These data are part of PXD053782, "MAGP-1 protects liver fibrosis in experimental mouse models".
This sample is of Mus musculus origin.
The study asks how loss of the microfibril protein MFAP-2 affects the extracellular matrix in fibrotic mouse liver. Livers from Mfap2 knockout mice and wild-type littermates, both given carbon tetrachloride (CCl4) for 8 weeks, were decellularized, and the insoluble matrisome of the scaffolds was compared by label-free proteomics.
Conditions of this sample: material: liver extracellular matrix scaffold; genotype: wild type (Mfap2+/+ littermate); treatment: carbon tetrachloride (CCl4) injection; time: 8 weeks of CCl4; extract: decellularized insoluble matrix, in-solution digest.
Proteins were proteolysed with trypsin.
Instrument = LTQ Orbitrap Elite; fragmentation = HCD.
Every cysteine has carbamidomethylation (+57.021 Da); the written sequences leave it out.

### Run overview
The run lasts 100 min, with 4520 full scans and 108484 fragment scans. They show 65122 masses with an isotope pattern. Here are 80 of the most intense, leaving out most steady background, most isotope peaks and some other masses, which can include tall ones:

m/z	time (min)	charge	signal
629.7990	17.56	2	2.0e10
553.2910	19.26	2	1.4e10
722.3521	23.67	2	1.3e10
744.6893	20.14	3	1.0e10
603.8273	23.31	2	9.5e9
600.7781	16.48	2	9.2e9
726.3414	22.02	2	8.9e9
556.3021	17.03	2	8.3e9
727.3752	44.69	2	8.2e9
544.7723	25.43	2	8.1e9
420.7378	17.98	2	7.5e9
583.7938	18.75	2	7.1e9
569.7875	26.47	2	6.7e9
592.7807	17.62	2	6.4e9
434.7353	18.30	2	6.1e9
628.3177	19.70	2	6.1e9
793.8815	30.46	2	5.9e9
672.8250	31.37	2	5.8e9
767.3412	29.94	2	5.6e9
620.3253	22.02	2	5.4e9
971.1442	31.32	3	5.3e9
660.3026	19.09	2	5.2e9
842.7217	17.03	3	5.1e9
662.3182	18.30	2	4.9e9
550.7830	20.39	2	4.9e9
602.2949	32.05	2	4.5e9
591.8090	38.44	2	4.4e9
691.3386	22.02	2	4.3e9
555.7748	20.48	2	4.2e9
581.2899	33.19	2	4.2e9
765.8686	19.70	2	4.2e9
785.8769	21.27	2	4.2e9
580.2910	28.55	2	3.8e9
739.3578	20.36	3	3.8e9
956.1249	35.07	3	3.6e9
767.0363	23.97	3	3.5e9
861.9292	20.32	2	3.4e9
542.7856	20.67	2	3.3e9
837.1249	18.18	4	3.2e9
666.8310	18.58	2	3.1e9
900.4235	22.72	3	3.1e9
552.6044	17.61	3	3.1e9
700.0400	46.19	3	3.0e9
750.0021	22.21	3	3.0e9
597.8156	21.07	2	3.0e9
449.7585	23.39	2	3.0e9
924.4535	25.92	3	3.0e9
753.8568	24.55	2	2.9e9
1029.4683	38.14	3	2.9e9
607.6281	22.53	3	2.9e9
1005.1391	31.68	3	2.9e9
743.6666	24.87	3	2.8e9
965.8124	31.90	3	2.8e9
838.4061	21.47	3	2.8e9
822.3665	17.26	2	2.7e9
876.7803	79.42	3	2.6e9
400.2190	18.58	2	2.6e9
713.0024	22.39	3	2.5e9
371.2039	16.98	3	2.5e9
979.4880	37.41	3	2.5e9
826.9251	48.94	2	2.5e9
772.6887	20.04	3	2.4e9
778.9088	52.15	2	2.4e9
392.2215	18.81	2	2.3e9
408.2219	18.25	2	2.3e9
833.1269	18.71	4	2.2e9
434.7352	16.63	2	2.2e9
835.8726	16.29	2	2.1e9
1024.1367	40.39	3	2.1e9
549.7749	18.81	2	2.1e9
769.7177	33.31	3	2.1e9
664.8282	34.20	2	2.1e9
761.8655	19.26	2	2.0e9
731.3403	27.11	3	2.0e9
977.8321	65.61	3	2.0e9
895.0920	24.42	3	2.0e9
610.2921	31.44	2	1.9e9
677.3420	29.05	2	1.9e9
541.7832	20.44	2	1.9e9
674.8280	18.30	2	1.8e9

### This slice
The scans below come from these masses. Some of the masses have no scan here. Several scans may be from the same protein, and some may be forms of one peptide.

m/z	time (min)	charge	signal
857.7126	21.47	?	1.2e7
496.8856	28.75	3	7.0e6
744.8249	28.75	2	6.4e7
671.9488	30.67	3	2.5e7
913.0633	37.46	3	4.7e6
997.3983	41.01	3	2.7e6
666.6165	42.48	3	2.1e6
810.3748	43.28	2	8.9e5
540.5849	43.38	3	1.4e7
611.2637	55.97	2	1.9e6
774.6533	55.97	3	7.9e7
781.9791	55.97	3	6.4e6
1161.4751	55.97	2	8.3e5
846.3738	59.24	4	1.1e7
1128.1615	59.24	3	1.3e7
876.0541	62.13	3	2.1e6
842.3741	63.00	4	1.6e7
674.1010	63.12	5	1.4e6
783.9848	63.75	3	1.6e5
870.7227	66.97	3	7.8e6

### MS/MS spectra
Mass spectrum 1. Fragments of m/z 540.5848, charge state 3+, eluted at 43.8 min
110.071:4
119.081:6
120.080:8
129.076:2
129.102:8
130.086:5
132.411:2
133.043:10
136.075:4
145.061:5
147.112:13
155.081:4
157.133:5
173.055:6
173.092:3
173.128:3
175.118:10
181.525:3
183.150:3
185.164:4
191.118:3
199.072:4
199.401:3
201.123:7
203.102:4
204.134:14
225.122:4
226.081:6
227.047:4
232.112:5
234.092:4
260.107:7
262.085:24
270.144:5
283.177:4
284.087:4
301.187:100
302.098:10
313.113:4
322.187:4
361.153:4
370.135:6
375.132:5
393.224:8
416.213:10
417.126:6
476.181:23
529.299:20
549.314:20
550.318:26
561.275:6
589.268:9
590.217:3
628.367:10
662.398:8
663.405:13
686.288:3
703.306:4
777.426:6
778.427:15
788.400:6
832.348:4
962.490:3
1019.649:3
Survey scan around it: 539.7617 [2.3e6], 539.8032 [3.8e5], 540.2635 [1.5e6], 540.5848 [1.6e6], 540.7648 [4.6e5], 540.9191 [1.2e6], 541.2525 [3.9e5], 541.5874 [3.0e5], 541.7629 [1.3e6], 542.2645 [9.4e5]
Matched peaks: 129.10 y1-H2O, 130.09 y1-NH3, 133.04 imm C(cam), 147.11 y1, 155.08 PG internal, 204.13 y2, 232.11 CV-CO internal, 234.09 a2, 260.11 CV internal, 262.09 b2, 283.18 y3-H2O, 301.19 y3, 361.15 b3, 375.13 CVD internal, 416.21 y4, 476.18 b4, 529.30 y5, 589.27 b5, 628.37 y6, 686.29 b6-NH3, 703.31 b6, 788.40 y7, 832.35 b7
Best candidate: TCVDINECVLDPGK
ID confidence: very strong, 99%
Also possible: none

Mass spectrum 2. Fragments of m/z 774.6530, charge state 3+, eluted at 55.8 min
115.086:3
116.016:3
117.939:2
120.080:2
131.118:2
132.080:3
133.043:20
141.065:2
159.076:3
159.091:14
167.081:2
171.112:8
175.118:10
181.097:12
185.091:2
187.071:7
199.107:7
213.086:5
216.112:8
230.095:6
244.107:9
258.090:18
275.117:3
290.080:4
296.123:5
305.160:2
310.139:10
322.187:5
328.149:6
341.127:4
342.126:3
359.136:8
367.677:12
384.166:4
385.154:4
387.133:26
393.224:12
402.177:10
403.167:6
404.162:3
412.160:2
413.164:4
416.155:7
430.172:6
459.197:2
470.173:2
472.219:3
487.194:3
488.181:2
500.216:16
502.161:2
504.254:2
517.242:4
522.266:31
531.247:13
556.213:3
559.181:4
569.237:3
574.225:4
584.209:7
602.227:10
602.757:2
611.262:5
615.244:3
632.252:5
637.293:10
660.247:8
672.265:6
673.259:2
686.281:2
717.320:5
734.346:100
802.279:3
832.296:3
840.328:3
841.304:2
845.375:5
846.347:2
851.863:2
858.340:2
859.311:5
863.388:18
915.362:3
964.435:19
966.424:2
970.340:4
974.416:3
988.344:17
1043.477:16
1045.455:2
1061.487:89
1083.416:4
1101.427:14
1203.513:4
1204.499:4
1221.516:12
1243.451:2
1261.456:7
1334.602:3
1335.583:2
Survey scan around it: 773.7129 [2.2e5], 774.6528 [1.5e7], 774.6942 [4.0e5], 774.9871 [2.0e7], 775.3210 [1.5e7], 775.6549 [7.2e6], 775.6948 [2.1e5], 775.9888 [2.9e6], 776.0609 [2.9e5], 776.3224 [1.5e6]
Matched peaks: 120.08 imm F, 133.04 imm C(cam), 159.08 a2, 159.09 imm W, 171.11 PT-CO internal, 175.12 y1, 181.10 PT-H2O internal, 185.09 DP-CO internal, 187.07 b2, 199.11 PT internal, 213.09 DP internal, 216.11 GW-CO internal, 230.10 PC-CO internal, 244.11 GW internal, 258.09 PC internal, 290.08 CE internal, 305.16 y2-NH3, 310.14 PTE-H2O internal, 322.19 y2, 328.15 PTE internal, 359.14 WGD internal, 367.68 y6²⁺, 385.15 CEL-H2O internal, 387.13 PCE internal, 393.22 y3, 402.18 a4, 403.17 CEL internal, 412.16 b4-H2O, 413.16 PDEA internal, 416.16 GWGD internal, 430.17 b4, 459.20 a5, 472.22 LCPT internal, 487.19 b5, 488.18 CPTE internal, 500.22 PCEL internal, 502.16 DPCE internal, 504.25 y4-H2O, 522.27 y4, 531.25 y9²⁺, 584.21 b6-H2O, 611.26 y10²⁺, 637.29 y5, 660.25 PCELC internal, 717.32 y6-NH3, 734.35 y6, 845.38 y7-H2O, 851.86 y14-H2O²⁺, 863.39 y7, 964.44 y8, 970.34 b9-H2O, 988.34 b9, 1043.48 y9-H2O, 1061.49 y9, 1083.42 b10-H2O, 1101.43 b10, 1203.51 y10-H2O, 1204.50 y10-NH3, 1221.52 y10, 1243.45 b11-H2O, 1261.46 b11, 1334.60 y11
Best candidate: GEGWGDPCELCPTEPDEAFR
ID confidence: very strong, 99%
Also possible: none

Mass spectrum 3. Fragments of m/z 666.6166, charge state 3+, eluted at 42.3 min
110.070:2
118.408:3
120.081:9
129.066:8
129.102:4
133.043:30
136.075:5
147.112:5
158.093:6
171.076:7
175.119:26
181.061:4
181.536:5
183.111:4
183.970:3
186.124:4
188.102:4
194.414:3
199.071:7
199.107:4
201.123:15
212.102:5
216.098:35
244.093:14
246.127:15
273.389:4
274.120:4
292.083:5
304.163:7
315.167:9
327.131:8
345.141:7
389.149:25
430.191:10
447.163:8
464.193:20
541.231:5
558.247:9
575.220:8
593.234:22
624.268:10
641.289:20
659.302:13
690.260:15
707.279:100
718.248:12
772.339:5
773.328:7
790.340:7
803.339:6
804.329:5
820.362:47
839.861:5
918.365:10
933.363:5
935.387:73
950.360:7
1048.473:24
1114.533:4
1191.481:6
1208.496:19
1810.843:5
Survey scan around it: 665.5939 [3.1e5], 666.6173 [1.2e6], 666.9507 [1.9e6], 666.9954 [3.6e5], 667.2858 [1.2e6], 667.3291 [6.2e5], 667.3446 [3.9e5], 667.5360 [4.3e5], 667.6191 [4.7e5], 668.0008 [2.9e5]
Matched peaks: 133.04 imm C(cam), 158.09 y1-NH3, 175.12 y1, 188.10 a2, 199.07 b2-NH3, 216.10 b2, 244.09 DQ internal, 246.13 CL-CO internal, 274.12 CL internal, 304.16 y2, 315.17 b3, 345.14 y5-H2O²⁺, 389.15 CLD internal, 430.19 b4, 447.16 y3-NH3, 464.19 y3, 541.23 b5-NH3, 558.25 b5, 575.22 y4-H2O, 593.23 y4, 641.29 b6-H2O, 659.30 b6, 690.26 y5-NH3, 707.28 y5, 772.34 b7-H2O, 790.34 b7, 803.34 y6-NH3, 820.36 y6, 918.37 y7-NH3, 935.39 y7, 950.36 b8, 1048.47 y8, 1191.48 y9-NH3, 1208.50 y9
Best candidate: TNVDQTMCLDINECER
ID confidence: very strong, 99%
Also possible: none

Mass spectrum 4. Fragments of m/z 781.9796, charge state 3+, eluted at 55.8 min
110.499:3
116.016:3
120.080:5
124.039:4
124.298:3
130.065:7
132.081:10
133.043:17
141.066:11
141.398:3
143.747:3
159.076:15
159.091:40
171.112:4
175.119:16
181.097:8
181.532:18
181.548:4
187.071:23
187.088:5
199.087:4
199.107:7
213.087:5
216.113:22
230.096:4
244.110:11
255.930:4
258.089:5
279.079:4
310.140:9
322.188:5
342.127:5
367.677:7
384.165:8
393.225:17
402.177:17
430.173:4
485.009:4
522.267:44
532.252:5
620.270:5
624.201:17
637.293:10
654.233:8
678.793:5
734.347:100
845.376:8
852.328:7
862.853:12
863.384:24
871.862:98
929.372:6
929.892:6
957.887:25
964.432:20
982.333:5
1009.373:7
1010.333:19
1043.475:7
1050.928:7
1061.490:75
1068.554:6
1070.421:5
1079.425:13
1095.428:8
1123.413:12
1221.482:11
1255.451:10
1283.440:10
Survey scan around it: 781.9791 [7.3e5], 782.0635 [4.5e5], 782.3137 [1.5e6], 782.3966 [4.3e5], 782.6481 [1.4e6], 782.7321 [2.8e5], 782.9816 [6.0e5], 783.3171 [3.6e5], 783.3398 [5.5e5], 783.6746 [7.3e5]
Compared with scan 2, this peptide measures about 21.98 Da heavier. Shared peaks include that scan's y3, y4, y5, y6, y6²⁺, y7, y8 and y9. Shifted by that mass: scan 2's b9 to 1010.33, b10 to 1123.41, b11 to 1283.44.
Matched peaks: 120.08 imm F, 133.04 imm C(cam), 159.08 a2, 159.09 imm W, 171.11 PT-CO internal, 175.12 y1, 181.10 PT-H2O internal, 187.07 b2, 199.11 PT internal, 213.09 DP internal, 216.11 GW-CO internal, 230.10 PC-CO internal, 244.11 GW internal, 258.09 PC internal, 322.19 y2, 342.13 EPD internal, 367.68 y6²⁺, 393.23 y3, 402.18 a4, 430.17 b4, 522.27 y4, 620.27 y5-NH3, 637.29 y5, 734.35 y6, 845.38 y7-H2O, 862.85 y14-H2O²⁺, 863.38 y7, 871.86 y14²⁺, 929.37 y15²⁺, 957.89 y16²⁺, 964.43 y8, 982.33 a9, 1010.33 b9, 1043.48 y9-H2O, 1050.93 y17²⁺, 1061.49 y9, 1070.42 y18-H2O²⁺, 1079.43 y18²⁺, 1123.41 b10, 1255.45 a11, 1283.44 b11
Best candidate: GEGWGDPCELCPTEPDEAFR plus a sodium ion in place of a proton (+21.982 Da), site not determined
ID confidence: strong, 90%
Also possible: none

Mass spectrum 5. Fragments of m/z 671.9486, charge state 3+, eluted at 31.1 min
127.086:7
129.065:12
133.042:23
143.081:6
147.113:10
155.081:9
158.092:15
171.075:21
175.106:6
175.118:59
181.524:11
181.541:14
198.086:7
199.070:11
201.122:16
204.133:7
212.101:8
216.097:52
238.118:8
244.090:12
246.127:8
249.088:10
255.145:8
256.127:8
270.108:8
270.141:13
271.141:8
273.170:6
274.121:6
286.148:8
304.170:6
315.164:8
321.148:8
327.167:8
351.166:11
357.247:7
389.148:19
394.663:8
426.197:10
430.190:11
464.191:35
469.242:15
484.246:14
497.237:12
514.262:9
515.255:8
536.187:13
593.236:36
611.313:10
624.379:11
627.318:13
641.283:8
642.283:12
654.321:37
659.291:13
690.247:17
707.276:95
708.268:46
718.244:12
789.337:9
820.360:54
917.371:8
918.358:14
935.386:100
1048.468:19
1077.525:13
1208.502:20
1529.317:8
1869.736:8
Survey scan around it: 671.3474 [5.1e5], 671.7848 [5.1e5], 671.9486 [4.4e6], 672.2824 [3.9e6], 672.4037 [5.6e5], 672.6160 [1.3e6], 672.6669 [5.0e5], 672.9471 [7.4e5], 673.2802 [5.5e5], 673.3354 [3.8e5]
Relative to scan 3, the neutral mass is about 16.00 Da heavier. Recurring here: that scan's y1, y3, y4, y5, y6, y7, y8 and y9.
Matched peaks: 133.04 imm C(cam), 158.09 y1-NH3, 175.12 y1, 198.09 b2-H2O, 199.07 b2-NH3, 216.10 b2, 244.09 DQ internal, 246.13 CL-CO internal, 249.09 TM(ox) internal, 274.12 CL internal, 286.15 y2-H2O, 315.16 b3, 389.15 CLD internal, 430.19 b4, 464.19 y3, 593.24 y4, 641.28 b6-H2O, 659.29 b6, 690.25 y5-NH3, 707.28 y5, 820.36 y6, 917.37 y7-H2O, 918.36 y7-NH3, 935.39 y7, 1048.47 y8, 1208.50 y9
Best candidate: TNVDQTM(ox)CLDINECER
ID confidence: very strong, 99%
Also possible: none

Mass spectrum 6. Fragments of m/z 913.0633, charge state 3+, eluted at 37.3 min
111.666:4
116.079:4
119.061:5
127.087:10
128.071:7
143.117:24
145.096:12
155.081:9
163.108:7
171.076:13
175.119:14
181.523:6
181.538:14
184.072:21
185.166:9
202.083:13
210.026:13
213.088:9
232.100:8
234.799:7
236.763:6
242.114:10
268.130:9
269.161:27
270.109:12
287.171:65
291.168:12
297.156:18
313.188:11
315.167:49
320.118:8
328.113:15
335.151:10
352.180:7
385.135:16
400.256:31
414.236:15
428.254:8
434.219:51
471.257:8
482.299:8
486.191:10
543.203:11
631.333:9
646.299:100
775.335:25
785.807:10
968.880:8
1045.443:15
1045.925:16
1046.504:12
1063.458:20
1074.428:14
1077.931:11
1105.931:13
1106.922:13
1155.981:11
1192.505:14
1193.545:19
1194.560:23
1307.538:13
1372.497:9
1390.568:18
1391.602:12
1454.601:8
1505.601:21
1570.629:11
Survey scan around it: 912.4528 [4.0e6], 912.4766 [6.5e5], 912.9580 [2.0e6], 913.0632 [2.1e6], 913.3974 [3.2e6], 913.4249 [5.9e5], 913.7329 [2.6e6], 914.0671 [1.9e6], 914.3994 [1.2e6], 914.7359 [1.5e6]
Matched peaks: 175.12 y1, 184.07 b3-H2O, 202.08 b3, 270.11 GPD internal, 287.17 a4, 297.16 b4-H2O, 315.17 b4, 328.11 PDD internal, 335.15 y2, 385.14 GPDD internal, 400.26 a5, 428.25 b5, 434.22 y3, 646.30 y5, 775.34 y6, 1045.44 y8-H2O, 1063.46 y8, 1105.93 y19²⁺, 1192.51 y9, 1307.54 y10, 1390.57 y11-CH4SO, 1505.60 y12-CH4SO
Best candidate: GSGIIVGPDDSAVDM(ox)DECKEPDVCR
ID confidence: weak, 60%
Also possible: GSGIIVGP(ox)DDSAVDMDECKEPDVCR - weak, 40%
Localization is not certain.

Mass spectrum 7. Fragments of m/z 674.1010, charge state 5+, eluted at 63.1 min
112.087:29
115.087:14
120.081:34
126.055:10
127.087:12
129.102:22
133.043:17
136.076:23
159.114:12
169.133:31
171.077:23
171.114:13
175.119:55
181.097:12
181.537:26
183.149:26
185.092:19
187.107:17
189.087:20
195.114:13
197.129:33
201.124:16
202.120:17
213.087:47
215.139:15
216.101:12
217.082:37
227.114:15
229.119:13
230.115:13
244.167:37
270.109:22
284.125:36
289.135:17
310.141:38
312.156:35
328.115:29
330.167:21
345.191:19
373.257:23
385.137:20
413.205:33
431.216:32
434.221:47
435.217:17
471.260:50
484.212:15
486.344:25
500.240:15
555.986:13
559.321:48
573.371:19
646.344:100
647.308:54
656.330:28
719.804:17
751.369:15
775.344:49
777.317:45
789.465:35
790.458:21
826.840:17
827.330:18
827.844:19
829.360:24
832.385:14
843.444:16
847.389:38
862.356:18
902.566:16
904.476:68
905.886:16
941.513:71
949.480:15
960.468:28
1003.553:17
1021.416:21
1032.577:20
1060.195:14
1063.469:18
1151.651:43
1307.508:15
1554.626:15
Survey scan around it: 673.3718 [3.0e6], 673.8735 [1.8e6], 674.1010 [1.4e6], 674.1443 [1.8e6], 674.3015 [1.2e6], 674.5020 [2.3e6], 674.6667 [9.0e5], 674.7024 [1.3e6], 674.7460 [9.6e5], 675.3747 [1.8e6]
Matched peaks: 112.09 imm R-NH3, 120.08 imm F, 133.04 imm C(cam), 175.12 y1, 434.22 y3, 719.80 y11²⁺, 775.34 y6, 777.32 y12²⁺, 826.84 y13²⁺, 829.36 b8-H2O, 847.39 b8, 862.36 y14²⁺, 905.89 y15²⁺, 960.47 b9, 1063.47 y8, 1554.63 y28-NH3²⁺
Best candidate: QICPFGSGIIVGPDDSAVDMDECKEPDVCR
ID confidence: strong, 90%
Also possible: none
Another precursor seems to contribute: QSLILSTSQTTAPDAPPDPTVDQVDDTSIVVR (5+, m/z 674.14): 216.10 b2, 373.26 y3, 486.34 y4, 573.37 y5, 904.48 y8, 1003.55 y9

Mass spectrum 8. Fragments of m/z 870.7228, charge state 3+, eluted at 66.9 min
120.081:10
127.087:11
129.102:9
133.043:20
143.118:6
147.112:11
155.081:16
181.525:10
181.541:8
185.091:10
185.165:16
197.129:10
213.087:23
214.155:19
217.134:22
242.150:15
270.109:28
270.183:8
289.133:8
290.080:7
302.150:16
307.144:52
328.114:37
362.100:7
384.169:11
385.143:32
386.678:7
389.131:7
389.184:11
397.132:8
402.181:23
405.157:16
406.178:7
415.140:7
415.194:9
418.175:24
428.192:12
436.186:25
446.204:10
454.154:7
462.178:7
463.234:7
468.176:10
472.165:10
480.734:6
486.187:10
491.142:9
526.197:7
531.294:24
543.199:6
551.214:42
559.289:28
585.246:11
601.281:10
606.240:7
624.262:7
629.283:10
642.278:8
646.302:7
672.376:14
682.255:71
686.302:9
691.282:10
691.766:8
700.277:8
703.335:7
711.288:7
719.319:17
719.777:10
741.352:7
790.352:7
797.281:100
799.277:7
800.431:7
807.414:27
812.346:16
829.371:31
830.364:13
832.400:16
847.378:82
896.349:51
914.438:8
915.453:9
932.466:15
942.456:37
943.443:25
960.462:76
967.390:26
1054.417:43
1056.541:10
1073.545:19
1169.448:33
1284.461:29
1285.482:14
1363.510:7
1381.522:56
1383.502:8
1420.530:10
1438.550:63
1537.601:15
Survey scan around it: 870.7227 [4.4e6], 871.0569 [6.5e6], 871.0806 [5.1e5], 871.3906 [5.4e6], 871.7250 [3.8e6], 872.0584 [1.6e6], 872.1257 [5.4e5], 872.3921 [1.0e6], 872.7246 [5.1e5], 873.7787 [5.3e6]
Compared with scan 7, this peptide measures about 756.32 Da lighter. Shared peaks include scan 7's b8 and b9. Moved by the same mass: scan 7's y8 to 307.14 (y2 here).
Matched peaks: 120.08 imm F, 127.09 GP-CO internal, 129.10 y1-H2O, 133.04 imm C(cam), 147.11 y1, 155.08 GP internal, 185.09 PD-CO internal, 213.09 PD internal, 214.16 a2, 242.15 b2, 270.11 GPD internal, 270.18 IVG internal, 289.13 y2-H2O, 290.08 EC internal, 302.15 PFG internal, 307.14 y2, 328.11 PDD internal, 362.10 DMD internal, 384.17 b3-H2O, 389.13 DDSA internal, 389.18 PFGS internal, 402.18 b3, 405.16 CPF internal, 418.18 y3-H2O, 436.19 y3, 446.20 PFGSG internal, 462.18 CPFG internal, 486.19 PDDSA internal, 491.14 DMDE internal, 551.21 y4, 559.29 PFGSGI internal, 646.30 b5, 682.26 y5, 686.30 b6-NH3, 719.78 y13²⁺, 790.35 b7, 797.28 y6, 829.37 b8-H2O, 847.38 b8, 896.35 y7, 932.47 a9, 942.46 b9-H2O, 943.44 b9-NH3, 960.46 b9, 967.39 y8, 1054.42 y9, 1073.55 b10, 1169.45 y10, 1284.46 y11, 1363.51 y12-H2O, 1381.52 y12, 1420.53 y13-H2O, 1438.55 y13, 1537.60 y14
Best candidate: QICPFGSGIIVGPDDSAVDMDECK
ID confidence: very strong, 99%
Also possible: none

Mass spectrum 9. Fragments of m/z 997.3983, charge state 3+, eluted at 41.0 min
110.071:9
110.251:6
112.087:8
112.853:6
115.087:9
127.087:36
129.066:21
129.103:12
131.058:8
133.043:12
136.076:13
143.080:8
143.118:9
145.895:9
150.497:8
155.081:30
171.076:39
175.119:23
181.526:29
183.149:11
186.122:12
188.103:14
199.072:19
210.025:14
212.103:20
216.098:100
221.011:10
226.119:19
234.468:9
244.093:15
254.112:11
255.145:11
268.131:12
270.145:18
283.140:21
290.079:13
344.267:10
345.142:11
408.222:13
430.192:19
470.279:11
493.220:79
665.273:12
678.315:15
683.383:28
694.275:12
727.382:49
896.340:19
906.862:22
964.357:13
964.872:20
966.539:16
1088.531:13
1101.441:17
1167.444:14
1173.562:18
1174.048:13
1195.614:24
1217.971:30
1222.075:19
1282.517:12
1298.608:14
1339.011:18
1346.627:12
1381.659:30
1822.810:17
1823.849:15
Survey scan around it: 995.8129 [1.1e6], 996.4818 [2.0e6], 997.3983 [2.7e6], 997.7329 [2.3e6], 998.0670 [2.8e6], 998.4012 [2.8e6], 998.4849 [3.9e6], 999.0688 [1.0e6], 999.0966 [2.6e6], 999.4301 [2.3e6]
Relative to scan 3, this peptide measures about 992.35 Da heavier. The peaks in common include that scan's b2, b4 and y1.
Matched peaks: 112.09 imm R-NH3, 133.04 imm C(cam), 175.12 y1, 188.10 a2, 199.07 b2-NH3, 216.10 b2, 345.14 DQT internal, 430.19 b4, 493.22 y4, 665.27 y6, 896.34 y8, 906.86 y15²⁺, 964.36 y16²⁺, 1167.44 y10
Best candidate: TNVDQTMCLDINECERDACGN(deam)GTCR
ID confidence: strong, 90%
Also possible: none

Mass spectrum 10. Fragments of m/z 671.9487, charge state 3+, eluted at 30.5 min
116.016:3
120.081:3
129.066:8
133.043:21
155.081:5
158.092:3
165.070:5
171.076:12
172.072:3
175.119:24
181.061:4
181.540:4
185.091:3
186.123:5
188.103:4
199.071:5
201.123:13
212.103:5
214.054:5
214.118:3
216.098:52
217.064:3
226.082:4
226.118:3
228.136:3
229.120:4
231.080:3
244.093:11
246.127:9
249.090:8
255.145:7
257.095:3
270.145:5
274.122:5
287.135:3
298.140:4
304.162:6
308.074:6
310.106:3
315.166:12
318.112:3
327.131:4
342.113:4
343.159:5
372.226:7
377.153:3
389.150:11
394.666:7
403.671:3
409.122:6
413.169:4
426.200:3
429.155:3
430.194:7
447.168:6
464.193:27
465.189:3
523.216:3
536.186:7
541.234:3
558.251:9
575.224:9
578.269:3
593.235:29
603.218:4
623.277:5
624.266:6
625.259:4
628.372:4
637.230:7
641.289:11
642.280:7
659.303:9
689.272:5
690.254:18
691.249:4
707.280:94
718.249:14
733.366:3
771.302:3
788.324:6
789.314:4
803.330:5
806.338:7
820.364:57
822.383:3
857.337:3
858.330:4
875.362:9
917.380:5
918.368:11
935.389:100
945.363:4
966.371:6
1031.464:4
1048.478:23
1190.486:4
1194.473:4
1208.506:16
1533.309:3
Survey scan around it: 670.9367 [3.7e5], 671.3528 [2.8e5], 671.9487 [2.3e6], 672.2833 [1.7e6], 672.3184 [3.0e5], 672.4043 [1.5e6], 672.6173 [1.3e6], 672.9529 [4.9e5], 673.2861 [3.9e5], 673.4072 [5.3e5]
Same precursor as scan 5. Shared peaks include scan 5's y1, y3, y4, y5, y6, y7, y8 and y9.
Matched peaks: 133.04 imm C(cam), 158.09 y1-NH3, 175.12 y1, 186.12 NV-CO internal, 188.10 a2, 199.07 b2-NH3, 201.12 LD-CO internal, 214.12 NV internal, 216.10 b2, 228.14 IN internal, 229.12 LD internal, 231.08 TM(ox)-H2O internal, 244.09 DQ internal, 246.13 CL-CO internal, 249.09 TM(ox) internal, 274.12 CL internal, 287.14 y2-NH3, 298.14 b3-NH3, 304.16 y2, 308.07 M(ox)C internal, 315.17 b3, 343.16 VDQ internal, 389.15 CLD internal, 409.12 TM(ox)C internal, 413.17 b4-NH3, 430.19 b4, 447.17 y3-NH3, 464.19 y3, 536.19 M(ox)CLD internal, 558.25 b5, 575.22 y4-H2O, 593.24 y4, 641.29 b6-H2O, 642.28 b6-NH3, 659.30 b6, 689.27 y5-H2O, 690.25 y5-NH3, 707.28 y5, 788.32 b7-H2O, 789.31 b7-NH3, 803.33 y6-NH3, 806.34 b7, 820.36 y6, 917.38 y7-H2O, 918.37 y7-NH3, 935.39 y7, 966.37 b8, 1048.48 y8, 1190.49 y9-H2O, 1194.47 b10, 1208.51 y9
Best candidate: TNVDQTM(ox)CLDINECER
ID confidence: very strong, 99%
Also possible: none

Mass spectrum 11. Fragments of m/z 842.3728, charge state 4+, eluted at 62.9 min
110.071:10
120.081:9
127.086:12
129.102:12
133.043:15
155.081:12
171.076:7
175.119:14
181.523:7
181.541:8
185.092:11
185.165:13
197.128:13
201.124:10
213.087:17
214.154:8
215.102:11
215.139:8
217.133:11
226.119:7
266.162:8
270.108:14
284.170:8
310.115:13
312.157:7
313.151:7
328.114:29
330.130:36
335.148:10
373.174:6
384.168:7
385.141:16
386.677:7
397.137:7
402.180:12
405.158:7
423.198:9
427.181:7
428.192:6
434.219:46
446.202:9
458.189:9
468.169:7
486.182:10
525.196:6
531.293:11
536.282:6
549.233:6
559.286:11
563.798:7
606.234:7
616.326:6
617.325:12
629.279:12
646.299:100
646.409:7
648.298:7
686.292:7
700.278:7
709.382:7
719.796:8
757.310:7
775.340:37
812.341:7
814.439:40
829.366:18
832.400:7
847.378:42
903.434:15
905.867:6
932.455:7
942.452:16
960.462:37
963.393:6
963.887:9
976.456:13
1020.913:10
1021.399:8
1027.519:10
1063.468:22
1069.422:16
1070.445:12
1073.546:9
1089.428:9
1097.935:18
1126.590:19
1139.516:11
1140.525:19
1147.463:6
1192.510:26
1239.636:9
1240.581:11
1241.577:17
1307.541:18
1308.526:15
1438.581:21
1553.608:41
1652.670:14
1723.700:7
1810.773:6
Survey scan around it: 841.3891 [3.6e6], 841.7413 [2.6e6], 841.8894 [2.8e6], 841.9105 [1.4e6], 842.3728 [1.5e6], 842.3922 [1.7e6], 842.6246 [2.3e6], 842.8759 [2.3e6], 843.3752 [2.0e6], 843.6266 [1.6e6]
Same neutral mass as scan 7, in a different charge state and at about the same time. The peaks in common include that scan's b8, b9, y1, y3, y6, y8, y11²⁺ and y15²⁺.
Matched peaks: 120.08 imm F, 127.09 GP-CO internal, 133.04 imm C(cam), 155.08 GP internal, 175.12 y1, 185.09 PD-CO internal, 213.09 PD internal, 214.15 a2, 215.10 VD internal, 270.11 GPD internal, 312.16 PDV internal, 328.11 PDD internal, 335.15 y2, 373.17 DSAV internal, 384.17 b3-H2O, 402.18 b3, 405.16 CPF internal, 434.22 y3, 446.20 PFGSG internal, 486.18 PDDSA internal, 559.29 PFGSGI internal, 629.28 b5-NH3, 646.30 b5, 686.29 b6-NH3, 719.80 y11²⁺, 775.34 y6, 829.37 b8-H2O, 847.38 b8, 903.43 y7, 905.87 y15²⁺, 942.45 b9-H2O, 960.46 b9, 963.39 y16²⁺, 963.89 y16²⁺ iso1, 1020.91 y17²⁺, 1063.47 y8, 1069.42 y18²⁺, 1073.55 b10, 1089.43 y19-NH3²⁺, 1097.94 y19²⁺, 1147.46 y20²⁺, 1192.51 y9, 1307.54 y10, 1438.58 y11, 1553.61 y12, 1652.67 y13, 1723.70 y14, 1810.77 y15
Best candidate: QICPFGSGIIVGPDDSAVDMDECKEPDVCR
ID confidence: very strong, 99%
Also possible: none

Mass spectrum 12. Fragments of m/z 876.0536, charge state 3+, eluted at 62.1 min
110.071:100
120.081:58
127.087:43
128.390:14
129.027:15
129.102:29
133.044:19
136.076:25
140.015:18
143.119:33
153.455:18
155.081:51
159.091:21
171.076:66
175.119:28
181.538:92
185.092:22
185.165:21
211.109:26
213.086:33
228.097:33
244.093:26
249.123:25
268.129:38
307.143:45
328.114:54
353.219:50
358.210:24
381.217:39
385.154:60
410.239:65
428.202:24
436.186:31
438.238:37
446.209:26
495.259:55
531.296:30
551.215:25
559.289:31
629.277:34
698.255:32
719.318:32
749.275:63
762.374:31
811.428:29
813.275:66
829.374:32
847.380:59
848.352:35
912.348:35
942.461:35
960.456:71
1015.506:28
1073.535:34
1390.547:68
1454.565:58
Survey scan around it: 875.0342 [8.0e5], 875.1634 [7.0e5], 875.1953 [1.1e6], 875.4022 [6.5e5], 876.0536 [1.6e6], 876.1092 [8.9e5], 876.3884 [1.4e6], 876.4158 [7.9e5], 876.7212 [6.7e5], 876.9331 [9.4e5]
Compared with scan 8, the neutral mass is about 15.99 Da heavier. Shared peaks include that scan's b8, b9, b10, y2, y3 and y4. Moved by the same mass: scan 8's y5 to 698.26, y6 to 813.28, y7 to 912.35, y13 to 1454.57.
Matched peaks: 120.08 imm F, 129.10 y1-H2O, 133.04 imm C(cam), 307.14 y2, 328.11 PDD internal, 385.15 b3-NH3, 436.19 y3, 551.22 y4, 559.29 PFGSGI internal, 629.28 b5-NH3, 698.26 y5, 749.28 y6-CH4SO, 813.28 y6, 829.37 b8-H2O, 847.38 b8, 848.35 y7-CH4SO, 912.35 y7, 942.46 b9-H2O, 960.46 b9, 1073.54 b10, 1390.55 y13-CH4SO, 1454.57 y13
Best candidate: QICPFGSGIIVGPDDSAVDM(ox)DECK
ID confidence: strong, 90%
Also possible: none

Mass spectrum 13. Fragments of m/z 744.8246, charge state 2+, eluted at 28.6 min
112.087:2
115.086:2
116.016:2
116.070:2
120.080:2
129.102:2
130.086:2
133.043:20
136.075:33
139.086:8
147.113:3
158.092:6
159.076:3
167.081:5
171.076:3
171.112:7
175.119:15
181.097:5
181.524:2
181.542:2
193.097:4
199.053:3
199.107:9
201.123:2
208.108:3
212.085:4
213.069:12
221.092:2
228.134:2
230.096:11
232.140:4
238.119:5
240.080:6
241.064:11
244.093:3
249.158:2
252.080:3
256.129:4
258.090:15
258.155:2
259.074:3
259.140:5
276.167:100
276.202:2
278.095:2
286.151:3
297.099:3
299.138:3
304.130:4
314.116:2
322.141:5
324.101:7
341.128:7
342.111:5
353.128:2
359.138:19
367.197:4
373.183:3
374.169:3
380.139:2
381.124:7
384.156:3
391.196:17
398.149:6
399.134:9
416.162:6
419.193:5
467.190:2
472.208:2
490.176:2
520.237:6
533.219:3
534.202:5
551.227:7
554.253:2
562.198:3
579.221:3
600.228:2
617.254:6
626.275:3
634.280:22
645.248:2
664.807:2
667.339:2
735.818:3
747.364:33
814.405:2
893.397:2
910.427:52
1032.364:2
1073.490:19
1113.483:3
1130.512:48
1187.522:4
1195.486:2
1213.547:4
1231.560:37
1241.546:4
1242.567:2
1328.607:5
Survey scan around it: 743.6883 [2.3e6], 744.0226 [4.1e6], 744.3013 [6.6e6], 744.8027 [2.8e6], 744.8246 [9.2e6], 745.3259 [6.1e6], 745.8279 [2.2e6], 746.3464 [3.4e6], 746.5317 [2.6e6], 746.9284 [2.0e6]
Matched peaks: 112.09 imm R-NH3, 133.04 a1, 136.08 imm Y, 158.09 y1-NH3, 159.08 TG internal, 171.11 PT-CO internal, 175.12 y1, 181.10 PT-H2O internal, 193.10 GY-CO internal, 199.11 PT internal, 221.09 GY internal, 228.13 LN internal, 230.10 a2, 238.12 PTG-H2O internal, 240.08 b2-H2O, 244.09 NE internal, 256.13 PTG internal, 258.09 b2, 258.16 y2-H2O, 259.14 y2-NH3, 276.17 y2, 304.13 TGY-H2O internal, 322.14 TGY internal, 341.13 b3-H2O, 359.14 b3, 373.18 y3-H2O, 374.17 y3-NH3, 384.16 GYY internal, 391.20 y3, 398.15 b4-H2O, 416.16 b4, 419.19 PTGY internal, 520.24 y4, 551.23 a5, 579.22 b5, 617.25 y5-NH3, 634.28 y5, 664.81 y11²⁺, 735.82 parent-H2O²⁺, 747.36 y6, 893.40 y7-NH3, 910.43 y7, 1073.49 y8, 1113.48 y9-NH3, 1130.51 y9, 1195.49 b10-H2O, 1213.55 y10-H2O, 1231.56 y10, 1328.61 y11
Best candidate: CPTGYYLNEDTR
ID confidence: very strong, 99%
Also possible: none

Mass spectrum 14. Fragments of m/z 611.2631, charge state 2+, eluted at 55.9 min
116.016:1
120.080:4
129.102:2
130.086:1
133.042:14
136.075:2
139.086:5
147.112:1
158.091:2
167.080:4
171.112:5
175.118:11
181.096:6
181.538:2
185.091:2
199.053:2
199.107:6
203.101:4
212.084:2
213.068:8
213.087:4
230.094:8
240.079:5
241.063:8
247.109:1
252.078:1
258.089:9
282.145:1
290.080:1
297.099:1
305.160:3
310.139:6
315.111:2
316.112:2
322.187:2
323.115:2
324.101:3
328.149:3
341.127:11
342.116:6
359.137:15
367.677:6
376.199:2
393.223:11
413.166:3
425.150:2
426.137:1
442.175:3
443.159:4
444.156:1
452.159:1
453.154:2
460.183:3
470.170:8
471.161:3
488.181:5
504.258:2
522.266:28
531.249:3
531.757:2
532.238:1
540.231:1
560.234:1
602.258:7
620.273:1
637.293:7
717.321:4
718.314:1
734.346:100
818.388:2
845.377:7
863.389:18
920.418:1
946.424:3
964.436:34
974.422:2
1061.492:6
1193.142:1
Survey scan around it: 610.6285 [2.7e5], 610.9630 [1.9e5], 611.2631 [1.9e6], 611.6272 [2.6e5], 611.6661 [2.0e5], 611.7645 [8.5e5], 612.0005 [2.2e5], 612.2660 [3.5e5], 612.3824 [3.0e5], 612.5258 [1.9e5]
Relative to scan 2, this peptide measures about 1100.43 Da lighter. The two peak together, so the shorter may have broken off the longer in the ion source. Recurring here: scan 2's y4, y5, y6, y6²⁺, y7, y8, y9 and y9²⁺.
Matched peaks: 120.08 imm F, 133.04 a1, 158.09 y1-NH3, 171.11 PT-CO internal, 175.12 y1, 181.10 PT-H2O internal, 185.09 PD-CO internal, 199.11 PT internal, 213.09 PD internal, 230.09 a2, 240.08 b2-H2O, 258.09 b2, 305.16 y2-NH3, 310.14 PTE-H2O internal, 316.11 DEA internal, 322.19 y2, 328.15 PTE internal, 341.13 b3-H2O, 359.14 b3, 367.68 y6²⁺, 376.20 y3-NH3, 393.22 y3, 413.17 PDEA internal, 460.18 a4, 470.17 b4-H2O, 488.18 b4, 504.26 y4-H2O, 522.27 y4, 531.25 y9²⁺, 540.23 PTEPD internal, 560.23 PDEAF internal, 602.26 parent-H2O²⁺, 620.27 y5-NH3, 637.29 y5, 717.32 y6-NH3, 734.35 y6, 845.38 y7-H2O, 863.39 y7, 946.42 y8-H2O, 964.44 y8, 1061.49 y9
Best candidate: CPTEPDEAFR
ID confidence: very strong, 99%
Also possible: none

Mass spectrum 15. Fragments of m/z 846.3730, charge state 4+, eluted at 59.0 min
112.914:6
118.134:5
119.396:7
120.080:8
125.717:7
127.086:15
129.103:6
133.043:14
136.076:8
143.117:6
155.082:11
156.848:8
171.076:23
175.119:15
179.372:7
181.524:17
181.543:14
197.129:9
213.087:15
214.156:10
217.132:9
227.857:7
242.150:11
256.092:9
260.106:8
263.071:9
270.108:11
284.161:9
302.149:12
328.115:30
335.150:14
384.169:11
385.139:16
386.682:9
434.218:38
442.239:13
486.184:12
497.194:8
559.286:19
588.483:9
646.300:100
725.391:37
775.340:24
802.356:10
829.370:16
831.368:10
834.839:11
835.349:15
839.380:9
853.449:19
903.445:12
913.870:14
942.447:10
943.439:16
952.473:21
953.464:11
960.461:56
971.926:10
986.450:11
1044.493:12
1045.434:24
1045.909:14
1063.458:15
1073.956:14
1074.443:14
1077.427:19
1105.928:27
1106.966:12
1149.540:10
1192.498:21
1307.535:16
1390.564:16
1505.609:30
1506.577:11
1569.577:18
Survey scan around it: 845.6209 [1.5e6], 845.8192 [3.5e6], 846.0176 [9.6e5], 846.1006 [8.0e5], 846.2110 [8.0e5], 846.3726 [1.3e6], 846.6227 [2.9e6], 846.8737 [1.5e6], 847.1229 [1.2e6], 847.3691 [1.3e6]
Relative to scan 7, this peptide measures about 15.99 Da heavier. The peaks in common include scan 7's b9, y1, y3, y6 and y8. Shifted by that mass, divided by the ion's charge: that scan's y13²⁺ to 834.84, y15²⁺ to 913.87.
Matched peaks: 120.08 imm F, 127.09 GP-CO internal, 133.04 imm C(cam), 155.08 GP internal, 175.12 y1, 213.09 PD internal, 214.16 a2, 242.15 b2, 260.11 VC internal, 263.07 DM(ox) internal, 270.11 GPD internal, 302.15 PFG internal, 328.12 PDD internal, 335.15 y2, 384.17 b3-H2O, 434.22 y3, 486.18 PDDSA internal, 559.29 PFGSGI internal, 646.30 b5, 775.34 y6, 829.37 b8-H2O, 834.84 y13²⁺, 903.45 y7, 913.87 y15²⁺, 942.45 b9-H2O, 943.44 b9-NH3, 960.46 b9, 1063.46 y8, 1077.43 y18²⁺, 1105.93 y19²⁺, 1192.50 y9, 1307.54 y10, 1390.56 y11-CH4SO, 1569.58 y12
Best candidate: QICPFGSGIIVGPDDSAVDM(ox)DECKEPDVCR
ID confidence: very strong, 99%
Also possible: none

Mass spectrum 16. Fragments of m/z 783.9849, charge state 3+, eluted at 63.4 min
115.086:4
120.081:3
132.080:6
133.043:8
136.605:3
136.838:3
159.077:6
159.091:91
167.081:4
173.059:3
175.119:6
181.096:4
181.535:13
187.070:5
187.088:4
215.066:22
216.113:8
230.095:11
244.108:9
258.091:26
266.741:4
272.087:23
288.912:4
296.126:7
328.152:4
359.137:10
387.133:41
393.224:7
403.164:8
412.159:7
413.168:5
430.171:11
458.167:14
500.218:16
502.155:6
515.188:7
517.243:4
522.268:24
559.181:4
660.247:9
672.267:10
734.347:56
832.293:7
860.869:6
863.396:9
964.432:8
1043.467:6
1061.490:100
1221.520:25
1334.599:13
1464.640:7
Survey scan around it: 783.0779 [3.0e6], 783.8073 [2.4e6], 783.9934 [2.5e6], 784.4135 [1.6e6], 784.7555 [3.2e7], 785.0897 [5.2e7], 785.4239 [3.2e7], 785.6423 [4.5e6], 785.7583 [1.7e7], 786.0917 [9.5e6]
Relative to scan 2, the neutral mass is about 28.00 Da heavier. Recurring here: that scan's y3, y4, y6, y7, y8, y9, y10 and y11. Shifted by that mass: scan 2's b2 to 215.07, b4 to 458.17, b5 to 515.19.
Matched peaks: 120.08 imm F, 133.04 imm C(cam), 159.09 imm W, 175.12 y1, 187.07 a2, 215.07 b2, 216.11 GW-CO internal, 230.10 PC-CO internal, 244.11 GW internal, 258.09 PC internal, 272.09 b3, 328.15 PTE internal, 359.14 WGD internal, 387.13 PCE internal, 393.22 y3, 403.16 CEL internal, 413.17 PDEA internal, 430.17 a4, 458.17 b4, 500.22 PCEL internal, 515.19 b5, 522.27 y4, 660.25 PCELC internal, 734.35 y6, 860.87 y14²⁺, 863.40 y7, 964.43 y8, 1061.49 y9, 1221.52 y10, 1334.60 y11
Best candidate: (fo)-GEGWGDPCELCPTEPDEAFR
ID confidence: strong, 90%
Also possible: none

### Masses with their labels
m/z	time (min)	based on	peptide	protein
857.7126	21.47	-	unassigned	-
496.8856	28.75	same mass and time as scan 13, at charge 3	CPTGYYLNEDTR	Fbn1
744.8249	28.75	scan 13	CPTGYYLNEDTR	Fbn1
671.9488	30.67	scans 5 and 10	TNVDQTM(ox)CLDINECER	Fbn1
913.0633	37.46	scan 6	GSGIIVGPDDSAVDM(ox)DECKEPDVCR (site uncertain)	Fbn1
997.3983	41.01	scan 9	TNVDQTMCLDINECERDACGN(deam)GTCR	Fbn1
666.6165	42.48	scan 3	TNVDQTMCLDINECER	Fbn1
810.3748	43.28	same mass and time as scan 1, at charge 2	TCVDINECVLDPGK	Fbn1
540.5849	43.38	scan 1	TCVDINECVLDPGK	Fbn1
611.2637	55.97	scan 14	CPTEPDEAFR	Fbn1
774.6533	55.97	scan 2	GEGWGDPCELCPTEPDEAFR	Fbn1
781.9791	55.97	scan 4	GEGWGDPCELCPTEPDEAFR with a sodium ion in place of a proton (+21.982 Da); the site is not settled	Fbn1
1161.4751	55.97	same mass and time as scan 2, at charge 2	GEGWGDPCELCPTEPDEAFR	Fbn1
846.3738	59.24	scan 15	QICPFGSGIIVGPDDSAVDM(ox)DECKEPDVCR	Fbn1
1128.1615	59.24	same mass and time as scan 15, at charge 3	QICPFGSGIIVGPDDSAVDM(ox)DECKEPDVCR	Fbn1
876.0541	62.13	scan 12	QICPFGSGIIVGPDDSAVDM(ox)DECK	Fbn1
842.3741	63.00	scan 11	QICPFGSGIIVGPDDSAVDMDECKEPDVCR	Fbn1
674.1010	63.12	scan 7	QICPFGSGIIVGPDDSAVDMDECKEPDVCR	Fbn1
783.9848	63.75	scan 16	(fo)-GEGWGDPCELCPTEPDEAFR	Fbn1
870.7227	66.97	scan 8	QICPFGSGIIVGPDDSAVDMDECK	Fbn1

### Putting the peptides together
- Scans 1, 2, 3, 4, 5, 6, 7, 8, 9, 10, 11, 12, 13, 14, 15 and 16: 9 peptides of Fibrillin-1 (Fbn1, Q61554). These scans cover residues 1635-1646, 1884-1908, 1972-1985 and 2091-2140 of its 2873 residues.